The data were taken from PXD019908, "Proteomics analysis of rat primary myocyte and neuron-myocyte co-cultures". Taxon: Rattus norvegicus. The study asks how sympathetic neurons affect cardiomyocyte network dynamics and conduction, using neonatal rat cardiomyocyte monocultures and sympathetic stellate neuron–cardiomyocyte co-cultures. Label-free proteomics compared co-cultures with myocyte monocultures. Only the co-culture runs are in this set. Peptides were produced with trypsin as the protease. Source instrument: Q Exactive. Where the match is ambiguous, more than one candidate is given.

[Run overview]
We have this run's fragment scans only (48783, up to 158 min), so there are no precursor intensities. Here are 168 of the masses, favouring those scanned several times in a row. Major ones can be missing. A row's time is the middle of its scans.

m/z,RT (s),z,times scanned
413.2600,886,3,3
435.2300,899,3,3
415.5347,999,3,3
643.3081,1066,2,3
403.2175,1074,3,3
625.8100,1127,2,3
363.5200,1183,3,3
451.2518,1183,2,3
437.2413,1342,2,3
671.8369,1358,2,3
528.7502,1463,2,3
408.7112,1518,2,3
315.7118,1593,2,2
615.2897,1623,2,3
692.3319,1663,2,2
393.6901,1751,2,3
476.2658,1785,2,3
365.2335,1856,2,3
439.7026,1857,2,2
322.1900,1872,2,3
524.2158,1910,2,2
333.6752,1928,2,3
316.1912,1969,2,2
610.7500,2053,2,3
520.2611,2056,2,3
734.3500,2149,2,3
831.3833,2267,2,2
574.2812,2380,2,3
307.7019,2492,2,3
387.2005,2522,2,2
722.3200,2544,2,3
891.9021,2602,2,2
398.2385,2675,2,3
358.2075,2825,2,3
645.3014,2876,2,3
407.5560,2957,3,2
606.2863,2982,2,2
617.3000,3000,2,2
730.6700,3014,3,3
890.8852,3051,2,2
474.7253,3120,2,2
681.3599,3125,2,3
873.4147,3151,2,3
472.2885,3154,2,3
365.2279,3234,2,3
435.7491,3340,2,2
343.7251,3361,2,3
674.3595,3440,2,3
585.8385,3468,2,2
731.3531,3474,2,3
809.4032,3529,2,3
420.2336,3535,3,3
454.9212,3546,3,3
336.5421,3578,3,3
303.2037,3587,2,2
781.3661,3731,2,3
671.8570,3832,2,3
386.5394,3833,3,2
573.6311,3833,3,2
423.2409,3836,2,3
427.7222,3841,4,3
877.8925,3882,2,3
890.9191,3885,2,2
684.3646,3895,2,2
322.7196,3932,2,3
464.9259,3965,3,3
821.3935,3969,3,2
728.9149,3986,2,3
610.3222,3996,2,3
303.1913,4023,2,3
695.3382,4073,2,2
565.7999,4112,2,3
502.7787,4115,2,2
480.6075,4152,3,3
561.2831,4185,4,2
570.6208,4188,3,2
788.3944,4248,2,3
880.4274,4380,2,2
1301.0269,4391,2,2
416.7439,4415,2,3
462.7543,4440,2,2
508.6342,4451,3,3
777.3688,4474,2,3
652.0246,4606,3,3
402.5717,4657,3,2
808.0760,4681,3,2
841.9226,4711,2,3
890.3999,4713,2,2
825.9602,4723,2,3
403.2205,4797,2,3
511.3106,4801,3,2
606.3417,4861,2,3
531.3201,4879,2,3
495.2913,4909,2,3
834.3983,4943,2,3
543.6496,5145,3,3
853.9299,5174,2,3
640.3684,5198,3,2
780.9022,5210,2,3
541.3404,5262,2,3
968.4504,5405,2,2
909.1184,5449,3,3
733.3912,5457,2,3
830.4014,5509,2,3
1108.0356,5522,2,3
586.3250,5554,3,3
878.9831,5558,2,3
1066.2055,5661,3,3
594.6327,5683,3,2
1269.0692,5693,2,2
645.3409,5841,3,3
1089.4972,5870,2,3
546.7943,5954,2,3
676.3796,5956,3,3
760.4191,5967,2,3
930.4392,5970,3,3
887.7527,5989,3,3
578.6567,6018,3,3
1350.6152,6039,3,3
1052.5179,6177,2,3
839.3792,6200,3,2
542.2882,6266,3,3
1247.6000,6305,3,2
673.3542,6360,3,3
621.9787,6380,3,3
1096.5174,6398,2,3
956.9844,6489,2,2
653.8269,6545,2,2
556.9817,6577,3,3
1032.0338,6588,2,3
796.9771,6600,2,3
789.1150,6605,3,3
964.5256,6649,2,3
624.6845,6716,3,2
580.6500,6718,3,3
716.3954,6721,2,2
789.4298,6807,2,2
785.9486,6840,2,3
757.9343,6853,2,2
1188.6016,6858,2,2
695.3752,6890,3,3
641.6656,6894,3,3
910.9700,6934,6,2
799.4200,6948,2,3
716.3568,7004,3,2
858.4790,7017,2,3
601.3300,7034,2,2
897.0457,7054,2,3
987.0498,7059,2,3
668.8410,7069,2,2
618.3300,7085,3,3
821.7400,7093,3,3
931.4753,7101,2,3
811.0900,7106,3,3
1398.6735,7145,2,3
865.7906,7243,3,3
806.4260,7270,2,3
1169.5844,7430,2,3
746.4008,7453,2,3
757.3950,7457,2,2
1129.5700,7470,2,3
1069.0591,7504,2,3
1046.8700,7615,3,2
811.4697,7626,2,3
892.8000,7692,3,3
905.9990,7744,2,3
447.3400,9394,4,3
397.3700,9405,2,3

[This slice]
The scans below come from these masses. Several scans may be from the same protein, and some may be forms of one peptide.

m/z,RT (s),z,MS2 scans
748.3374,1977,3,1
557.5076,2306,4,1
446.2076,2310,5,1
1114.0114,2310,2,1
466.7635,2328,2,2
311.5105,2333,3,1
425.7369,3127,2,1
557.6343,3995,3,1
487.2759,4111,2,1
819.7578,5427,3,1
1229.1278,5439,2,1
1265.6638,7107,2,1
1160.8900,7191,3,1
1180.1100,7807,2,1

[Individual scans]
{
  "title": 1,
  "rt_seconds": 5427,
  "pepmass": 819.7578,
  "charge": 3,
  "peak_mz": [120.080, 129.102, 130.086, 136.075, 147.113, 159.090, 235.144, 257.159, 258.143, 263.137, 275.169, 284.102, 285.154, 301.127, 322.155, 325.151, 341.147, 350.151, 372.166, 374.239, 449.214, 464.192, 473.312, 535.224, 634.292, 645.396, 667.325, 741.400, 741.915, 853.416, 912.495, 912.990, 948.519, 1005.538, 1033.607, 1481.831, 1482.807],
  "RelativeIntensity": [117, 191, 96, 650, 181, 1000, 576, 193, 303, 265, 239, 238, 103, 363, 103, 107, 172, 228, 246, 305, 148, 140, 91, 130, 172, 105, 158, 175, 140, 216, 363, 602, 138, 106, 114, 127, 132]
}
Fragment matches: {"147.113": "y1 +K", "275.169": "y2 +Q", "374.239": "y3 +V", "473.312": "y4 +V", "645.396": "y6 +AT", "1033.607": "y9 +QFL", "1481.831": "y13", "741.400": "y13^2", "912.495": "y17^2", "263.137": "b2 +VY", "449.214": "b3 +W", "634.292": "b5 +NA", "129.102": "y1-H2O", "130.086": "y1-NH3", "257.159": "y2-H2O", "258.143": "y2-NH3", "235.144": "a2", "301.127": "int WN", "322.155": "int YW-CO", "350.151": "int YW", "372.166": "int WNA", "464.192": "int YWN", "120.080": "immonium F", "136.075": "immonium Y", "159.090": "immonium W", "912.990": "y17^2 iso1"}
Candidate: VYWNAPSSAPDHVQFLATVVQK (prob. 0.90)

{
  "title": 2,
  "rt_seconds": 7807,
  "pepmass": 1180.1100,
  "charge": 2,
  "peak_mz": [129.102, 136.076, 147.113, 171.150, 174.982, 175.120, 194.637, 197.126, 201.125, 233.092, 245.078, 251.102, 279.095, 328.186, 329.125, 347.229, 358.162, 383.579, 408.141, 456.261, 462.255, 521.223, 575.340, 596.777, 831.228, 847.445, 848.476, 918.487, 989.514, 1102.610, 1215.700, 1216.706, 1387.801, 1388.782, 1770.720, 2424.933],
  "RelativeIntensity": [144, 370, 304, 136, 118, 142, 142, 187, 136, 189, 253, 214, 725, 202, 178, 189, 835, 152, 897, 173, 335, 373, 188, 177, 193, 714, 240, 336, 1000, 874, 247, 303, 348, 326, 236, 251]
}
Fragment matches: {"147.113": "y1 +K", "347.229": "y3 +TV", "462.255": "y4 +D", "575.340": "y5 +L", "847.445": "y8 +GSQ", "918.487": "y9 +A", "1102.610": "y11 +LA", "1215.700": "y12 +L", "279.095": "b2 +YD", "408.141": "b3 +E", "521.223": "b4 +L", "129.102": "y1-H2O", "251.102": "a2", "201.125": "int SL", "245.078": "int DE", "358.162": "int DEL", "136.076": "immonium Y", "1216.706": "y12 iso1"}
Candidate: YDELYSSLTALLAAGSQLDTVK at M+1 (prob. 0.99)

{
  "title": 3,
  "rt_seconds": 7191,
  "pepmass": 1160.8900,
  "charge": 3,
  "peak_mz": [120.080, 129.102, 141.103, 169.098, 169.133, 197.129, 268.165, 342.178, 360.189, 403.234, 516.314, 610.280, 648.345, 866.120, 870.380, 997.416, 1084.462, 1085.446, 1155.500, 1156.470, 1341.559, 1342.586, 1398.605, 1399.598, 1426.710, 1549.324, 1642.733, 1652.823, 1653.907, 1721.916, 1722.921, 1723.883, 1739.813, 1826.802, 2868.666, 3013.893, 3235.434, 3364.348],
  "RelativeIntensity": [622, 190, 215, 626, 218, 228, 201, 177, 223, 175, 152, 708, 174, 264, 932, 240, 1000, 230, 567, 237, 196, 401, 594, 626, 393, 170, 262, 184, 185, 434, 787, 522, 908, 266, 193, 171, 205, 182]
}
Fragment matches: {"610.280": "y6", "997.416": "y10", "1084.462": "y11 +S", "1155.500": "y12 +A", "1341.559": "y13 +W", "1398.605": "y14 +G", "1642.733": "y16 +PF", "870.380": "y17^2 +P", "1826.802": "y18 +S", "169.098": "b2 +AP", "268.165": "b3 +V", "1426.710": "b12", "1721.916": "b15-H2O", "141.103": "a2", "169.133": "int PV-CO", "197.129": "int PV", "120.080": "immonium F", "1399.598": "y14 iso1", "1722.921": "b15-H2O iso1"}
Candidate: APVYLFEQVQHNLLSPPFGWASGSQDSSSSSR at M+2 (prob. 0.90)

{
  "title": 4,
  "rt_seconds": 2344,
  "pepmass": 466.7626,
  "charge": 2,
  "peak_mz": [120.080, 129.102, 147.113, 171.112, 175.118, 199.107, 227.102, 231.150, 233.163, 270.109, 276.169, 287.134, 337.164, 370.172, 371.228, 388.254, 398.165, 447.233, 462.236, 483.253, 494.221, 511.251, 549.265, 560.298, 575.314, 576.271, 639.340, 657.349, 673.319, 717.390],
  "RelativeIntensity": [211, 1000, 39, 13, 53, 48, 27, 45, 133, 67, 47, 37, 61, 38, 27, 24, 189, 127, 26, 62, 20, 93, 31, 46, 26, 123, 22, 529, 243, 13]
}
Fragment matches: {"147.113": "y1 +K", "388.254": "y3 +QI", "560.298": "y5 +GD", "657.349": "y6 +P", "276.169": "b2 +FK", "673.319": "b6", "337.164": "b6^2", "129.102": "y1-H2O", "371.228": "y3-NH3", "639.340": "y6-H2O", "398.165": "int PGDQ", "120.080": "immonium F"}
Candidate: FKPGDQIK (prob. 0.99)

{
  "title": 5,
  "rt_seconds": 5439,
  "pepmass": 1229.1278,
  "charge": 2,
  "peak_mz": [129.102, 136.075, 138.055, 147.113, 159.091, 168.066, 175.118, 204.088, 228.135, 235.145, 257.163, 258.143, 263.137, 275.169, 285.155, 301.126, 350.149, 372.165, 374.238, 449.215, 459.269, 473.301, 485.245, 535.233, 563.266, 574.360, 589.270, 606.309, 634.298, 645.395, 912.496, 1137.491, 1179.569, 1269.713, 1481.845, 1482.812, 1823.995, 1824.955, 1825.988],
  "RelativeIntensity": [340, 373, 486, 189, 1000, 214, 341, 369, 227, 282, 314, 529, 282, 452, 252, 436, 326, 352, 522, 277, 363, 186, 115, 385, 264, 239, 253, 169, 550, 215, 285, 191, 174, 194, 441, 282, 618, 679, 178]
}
The same neutral mass as scan 1, at another charge and at about the same time. Shared peaks include scan 1's b3, b5, y1, y2, y3, y4, y6 and y17^2.
Fragment matches: {"147.113": "y1 +K", "275.169": "y2 +Q", "374.238": "y3 +V", "473.301": "y4 +V", "574.360": "y5 +T", "645.395": "y6 +A", "1269.713": "y11", "1823.995": "y17", "912.496": "y17^2", "263.137": "b2 +VY", "449.215": "b3 +W", "563.266": "b4 +N", "634.298": "b5 +A", "129.102": "y1-H2O", "257.163": "y2-H2O", "258.143": "y2-NH3", "235.145": "a2", "228.135": "int VQ", "350.149": "int YW", "372.165": "int WNA", "535.233": "int YWNA", "136.075": "immonium Y", "159.091": "immonium W"}
Candidate: VYWNAPSSAPDHVQFLATVVQK (prob. 0.99)

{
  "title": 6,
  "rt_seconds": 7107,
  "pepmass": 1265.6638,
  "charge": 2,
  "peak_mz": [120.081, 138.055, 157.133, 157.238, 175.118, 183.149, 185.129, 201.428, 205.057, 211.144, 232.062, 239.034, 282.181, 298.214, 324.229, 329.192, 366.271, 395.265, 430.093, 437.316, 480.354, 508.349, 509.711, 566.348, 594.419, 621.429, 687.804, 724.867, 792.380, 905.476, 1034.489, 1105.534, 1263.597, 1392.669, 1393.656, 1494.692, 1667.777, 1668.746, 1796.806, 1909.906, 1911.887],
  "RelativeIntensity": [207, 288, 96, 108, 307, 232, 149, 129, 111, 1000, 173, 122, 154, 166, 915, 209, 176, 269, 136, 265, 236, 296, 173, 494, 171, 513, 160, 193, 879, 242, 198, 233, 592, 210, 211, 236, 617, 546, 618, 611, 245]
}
Fragment matches: {"175.118": "y1 +R", "792.380": "y7", "905.476": "y8 +I", "1105.534": "y10 +AE", "1263.597": "y12 +SA", "1392.669": "y13 +E", "1667.777": "y16 +SST", "1796.806": "y17 +E", "1909.906": "y18 +L", "185.129": "b2 +AL", "298.214": "b3 +L", "395.265": "b4 +P", "508.349": "b5 +L", "621.429": "b6 +L", "157.133": "a2", "480.354": "a5", "183.149": "int LP-CO", "211.144": "int LP", "324.229": "int LLP"}
Candidate: ALLPLLLESSTESAAEISSNSLER (prob. 0.99)

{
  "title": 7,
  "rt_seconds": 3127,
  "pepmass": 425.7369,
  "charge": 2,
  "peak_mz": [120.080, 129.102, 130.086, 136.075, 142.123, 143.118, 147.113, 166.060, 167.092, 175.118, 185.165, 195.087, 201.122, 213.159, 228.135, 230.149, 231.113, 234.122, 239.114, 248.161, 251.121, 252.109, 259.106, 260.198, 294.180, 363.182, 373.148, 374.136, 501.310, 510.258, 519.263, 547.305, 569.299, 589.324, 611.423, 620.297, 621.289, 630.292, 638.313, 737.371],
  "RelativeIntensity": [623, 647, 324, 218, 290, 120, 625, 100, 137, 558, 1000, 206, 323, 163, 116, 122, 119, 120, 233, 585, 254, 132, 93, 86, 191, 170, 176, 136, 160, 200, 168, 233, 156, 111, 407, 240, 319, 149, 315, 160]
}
Fragment matches: {"147.113": "y1 +K", "248.161": "y2 +T", "363.182": "y3 +D", "510.258": "y4 +F", "638.313": "y5 +Q", "737.371": "y6 +V", "213.159": "b2 +LV", "129.102": "y1-H2O", "130.086": "y1-NH3", "230.149": "y2-H2O", "620.297": "y5-H2O", "621.289": "y5-NH3", "185.165": "a2", "228.135": "int VQ", "120.080": "immonium F"}
Candidate: LVQFDTK (prob. 0.99)

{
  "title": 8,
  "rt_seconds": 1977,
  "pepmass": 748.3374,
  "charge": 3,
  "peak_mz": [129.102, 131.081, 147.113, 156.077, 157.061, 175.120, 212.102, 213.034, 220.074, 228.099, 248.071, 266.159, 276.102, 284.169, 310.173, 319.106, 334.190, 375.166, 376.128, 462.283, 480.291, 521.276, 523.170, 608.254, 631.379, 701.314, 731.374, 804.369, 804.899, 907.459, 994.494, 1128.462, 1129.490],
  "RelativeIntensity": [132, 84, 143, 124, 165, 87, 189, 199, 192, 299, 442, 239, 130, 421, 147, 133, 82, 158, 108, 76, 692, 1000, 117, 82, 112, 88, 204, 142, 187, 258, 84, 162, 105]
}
Fragment matches: {"147.113": "y1 +K", "284.169": "y2 +H", "480.291": "y4 +PV", "907.459": "y8", "994.494": "y9 +S", "248.071": "b2 +SC(cam)", "319.106": "b3 +A", "376.128": "b4 +G", "523.170": "b5 +M(ox)", "129.102": "y1-H2O", "266.159": "y2-H2O", "462.283": "y4-H2O", "220.074": "a2", "276.102": "int AGM(ox)", "334.190": "int PVH", "701.314": "int PQHNHS"}
Candidate: SC(cam)AGM(ox)IPQHNHSPQSDPVHK (prob. 0.90)

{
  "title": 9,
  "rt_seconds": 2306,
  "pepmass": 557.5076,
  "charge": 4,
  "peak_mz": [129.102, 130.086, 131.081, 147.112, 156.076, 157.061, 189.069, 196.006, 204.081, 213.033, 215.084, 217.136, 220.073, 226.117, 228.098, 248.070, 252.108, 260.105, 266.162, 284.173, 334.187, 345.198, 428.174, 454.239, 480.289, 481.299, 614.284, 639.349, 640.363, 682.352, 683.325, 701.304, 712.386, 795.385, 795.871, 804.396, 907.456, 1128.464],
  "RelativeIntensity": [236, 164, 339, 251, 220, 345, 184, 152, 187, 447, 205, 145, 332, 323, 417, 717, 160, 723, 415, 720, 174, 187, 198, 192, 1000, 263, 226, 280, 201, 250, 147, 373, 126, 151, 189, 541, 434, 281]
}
Relative to scan 8, this peptide measures about 15.99 Da lighter. Shared peaks include that scan's b2, y1, y2, y4 and y8.
Fragment matches: {"147.112": "y1 +K", "284.173": "y2 +H", "480.289": "y4 +PV", "682.352": "y6 +SD", "907.456": "y8 +PQ", "454.239": "y8^2", "804.396": "y14^2", "248.070": "b2 +SC(cam)", "129.102": "y1-H2O", "130.086": "y1-NH3", "266.162": "y2-H2O", "683.325": "y12-NH3^2", "795.385": "y14-H2O^2", "795.871": "y14-NH3^2", "220.073": "a2", "189.069": "int GM", "226.117": "int PQ", "252.108": "int HN", "260.105": "int AGM", "334.187": "int PVH", "614.284": "int PQHNH"}
Candidate: SC(cam)AGMIPQHNHSPQSDPVHK (prob. 0.90)

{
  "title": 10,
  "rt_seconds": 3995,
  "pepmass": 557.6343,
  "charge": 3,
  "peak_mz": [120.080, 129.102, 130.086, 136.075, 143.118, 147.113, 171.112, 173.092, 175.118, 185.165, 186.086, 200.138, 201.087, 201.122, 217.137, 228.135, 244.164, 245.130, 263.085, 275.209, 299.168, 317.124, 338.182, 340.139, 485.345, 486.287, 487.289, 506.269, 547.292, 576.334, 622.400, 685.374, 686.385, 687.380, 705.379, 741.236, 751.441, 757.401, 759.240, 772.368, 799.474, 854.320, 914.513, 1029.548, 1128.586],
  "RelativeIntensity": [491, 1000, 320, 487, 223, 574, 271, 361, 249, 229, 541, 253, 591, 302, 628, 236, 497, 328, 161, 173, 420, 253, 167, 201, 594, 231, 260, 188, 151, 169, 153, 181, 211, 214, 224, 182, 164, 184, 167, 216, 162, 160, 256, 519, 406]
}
Fragment matches: {"147.113": "y1 +K", "275.209": "y2 +K", "485.345": "y4 +PL", "622.400": "y5 +H", "751.441": "y6 +E", "914.513": "y7 +Y", "1029.548": "y8 +D", "1128.586": "y9 +V", "171.112": "b2 +LG", "299.168": "b3 +Q", "757.401": "b7", "129.102": "y1-H2O", "130.086": "y1-NH3", "506.269": "y8-H2O^2", "143.118": "a2", "136.075": "immonium Y"}
Candidate: LGQMIVDYEHPLKK (prob. 0.99)

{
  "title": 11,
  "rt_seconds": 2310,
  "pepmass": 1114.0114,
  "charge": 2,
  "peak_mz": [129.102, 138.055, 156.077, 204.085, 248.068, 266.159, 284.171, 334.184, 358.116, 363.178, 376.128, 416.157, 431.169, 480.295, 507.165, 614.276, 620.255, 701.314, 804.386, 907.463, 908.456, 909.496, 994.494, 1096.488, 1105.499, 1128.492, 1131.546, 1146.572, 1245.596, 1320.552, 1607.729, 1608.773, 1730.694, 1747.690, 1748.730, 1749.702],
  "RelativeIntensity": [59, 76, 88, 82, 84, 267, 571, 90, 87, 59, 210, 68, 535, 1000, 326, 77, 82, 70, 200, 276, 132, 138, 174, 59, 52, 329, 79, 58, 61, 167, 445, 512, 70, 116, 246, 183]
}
The same neutral mass as scan 9, in a different charge state and at about the same time. The peaks in common include that scan's b2, y2, y4, y8 and y14^2.
Fragment matches: {"284.171": "y2 +HK", "480.295": "y4 +PV", "907.463": "y8", "994.494": "y9 +S", "1131.546": "y10 +H", "1245.596": "y11 +N", "804.386": "y14^2 +PQH", "248.068": "b2 +SC(cam)", "376.128": "b4 +AG", "507.165": "b5 +M", "620.255": "b6 +I", "1320.552": "b12", "129.102": "y1-H2O", "266.159": "y2-H2O", "358.116": "b4-H2O", "1730.694": "b16-NH3", "1105.499": "prec-NH3^2", "334.184": "int PVH", "363.178": "int PQH", "614.276": "int PQHNH", "701.314": "int PQHNHS"}
Candidate: SC(cam)AGMIPQHNHSPQSDPVHK (prob. 0.99)

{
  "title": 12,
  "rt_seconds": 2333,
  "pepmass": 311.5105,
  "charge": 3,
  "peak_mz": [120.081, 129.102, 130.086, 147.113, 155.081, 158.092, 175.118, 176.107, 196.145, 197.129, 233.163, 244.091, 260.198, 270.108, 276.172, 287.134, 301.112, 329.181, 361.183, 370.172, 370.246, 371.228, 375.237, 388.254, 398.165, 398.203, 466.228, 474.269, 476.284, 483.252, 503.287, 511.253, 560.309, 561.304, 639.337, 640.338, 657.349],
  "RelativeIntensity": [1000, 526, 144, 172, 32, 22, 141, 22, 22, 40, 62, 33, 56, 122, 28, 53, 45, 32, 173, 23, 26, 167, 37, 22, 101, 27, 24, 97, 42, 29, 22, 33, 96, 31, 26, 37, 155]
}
The same neutral mass as scan 4, in a different charge state and at about the same time. Recurring here: scan 4's b2, y1, y3, y5 and y6.
Fragment matches: {"147.113": "y1 +K", "260.198": "y2 +I", "388.254": "y3 +Q", "503.287": "y4 +D", "560.309": "y5 +G", "657.349": "y6 +P", "329.181": "y6^2", "276.172": "b2 +FK", "129.102": "y1-H2O", "130.086": "y1-NH3", "370.246": "y3-H2O", "371.228": "y3-NH3", "639.337": "y6-H2O", "640.338": "y6-NH3", "155.081": "int PG", "244.091": "int DQ", "270.108": "int PGD", "301.112": "int GDQ", "398.165": "int PGDQ", "398.203": "int KPGD", "511.253": "int PGDQI", "120.081": "immonium F"}
Candidate: FKPGDQIK (prob. 0.99)

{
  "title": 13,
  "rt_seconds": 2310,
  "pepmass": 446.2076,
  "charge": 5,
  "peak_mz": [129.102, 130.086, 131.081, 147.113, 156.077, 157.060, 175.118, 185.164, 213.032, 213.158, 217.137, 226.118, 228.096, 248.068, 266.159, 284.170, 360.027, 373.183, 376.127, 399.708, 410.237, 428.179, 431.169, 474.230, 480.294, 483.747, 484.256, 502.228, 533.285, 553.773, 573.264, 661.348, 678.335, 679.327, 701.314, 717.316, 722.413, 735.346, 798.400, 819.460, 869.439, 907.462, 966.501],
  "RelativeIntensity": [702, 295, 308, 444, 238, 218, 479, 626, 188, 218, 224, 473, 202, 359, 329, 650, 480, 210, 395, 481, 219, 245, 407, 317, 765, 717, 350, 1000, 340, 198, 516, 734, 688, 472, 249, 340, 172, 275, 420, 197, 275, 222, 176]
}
The same neutral mass as scan 9, in a different charge state and at about the same time. The peaks in common include that scan's b2, y1, y2, y4 and y8.
Fragment matches: {"147.113": "y1 +K", "284.170": "y2 +H", "480.294": "y4 +PV", "907.462": "y8", "248.068": "b2 +SC(cam)", "376.127": "b4 +AG", "717.316": "b7 +MIP", "129.102": "y1-H2O", "130.086": "y1-NH3", "266.159": "y2-H2O", "428.179": "int PQSD", "701.314": "int PQHNHS"}
Candidate: SC(cam)AGMIPQHNHSPQSDPVHK (prob. 0.90)

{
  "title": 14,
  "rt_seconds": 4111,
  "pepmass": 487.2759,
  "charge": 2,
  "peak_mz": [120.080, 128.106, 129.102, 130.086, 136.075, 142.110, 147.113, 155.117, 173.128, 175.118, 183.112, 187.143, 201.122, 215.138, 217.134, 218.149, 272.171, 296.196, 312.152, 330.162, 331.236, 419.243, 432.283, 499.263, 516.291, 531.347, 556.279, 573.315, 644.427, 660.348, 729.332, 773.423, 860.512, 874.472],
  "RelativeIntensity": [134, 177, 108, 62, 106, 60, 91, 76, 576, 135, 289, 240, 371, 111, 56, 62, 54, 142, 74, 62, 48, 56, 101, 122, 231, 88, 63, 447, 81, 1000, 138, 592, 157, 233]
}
Fragment matches: {"175.118": "y1 +R", "419.243": "y3 +PF", "516.291": "y4 +P", "573.315": "y5 +G", "660.348": "y6 +S", "773.423": "y7 +L", "874.472": "y8 +T", "201.122": "b2 +VT", "499.263": "y4-NH3", "556.279": "y5-NH3", "183.112": "b2-H2O", "296.196": "b3-H2O", "173.128": "a2", "187.143": "int TL-CO", "215.138": "int TL", "120.080": "immonium F"}
Candidate: VTLSGPPFR (prob. 0.99)
Probably mixed in: LSEIVTLAK, 2+, precursor 487.30. Ions: y1 147.113, y2 218.149, b3 330.162, y4 432.283, y5 531.347, y6 644.427

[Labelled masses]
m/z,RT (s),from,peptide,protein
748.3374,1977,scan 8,SC(cam)AGM(ox)IPQHNHSPQSDPVHK,Frrs1
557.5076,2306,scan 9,SC(cam)AGMIPQHNHSPQSDPVHK,Frrs1
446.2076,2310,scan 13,SC(cam)AGMIPQHNHSPQSDPVHK,Frrs1
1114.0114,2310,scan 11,SC(cam)AGMIPQHNHSPQSDPVHK,Frrs1
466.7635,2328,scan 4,FKPGDQIK,Frrs1
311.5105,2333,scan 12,FKPGDQIK,Frrs1
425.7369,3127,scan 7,LVQFDTK,Mtarc2
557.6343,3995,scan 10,LGQMIVDYEHPLKK,Nckap1
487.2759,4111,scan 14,VTLSGPPFR,Frrs1
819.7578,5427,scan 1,VYWNAPSSAPDHVQFLATVVQK,Frrs1
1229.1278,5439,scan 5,VYWNAPSSAPDHVQFLATVVQK,Frrs1
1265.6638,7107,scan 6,ALLPLLLESSTESAAEISSNSLER,Ubr4
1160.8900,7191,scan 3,APVYLFEQVQHNLLSPPFGWASGSQDSSSSSR at M+2,Ubr4
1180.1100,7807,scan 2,YDELYSSLTALLAAGSQLDTVK at M+1,Ubr4

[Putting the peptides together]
- Scans 1, 4, 5, 8, 9, 11, 12, 13 and 14: 4 peptides of Ferric-chelate reductase 1 (Frrs1, A0A8I6A9S0). These scans cover residues 53-72, 80-96 and 150-171 of its 614 residues.
- Scans 2, 3 and 6: 3 peptides of E3 ubiquitin-protein ligase UBR4 (Ubr4, Q2TL32). These scans cover residues 872-903, 965-986 and 1314-1337 of its 5194 residues.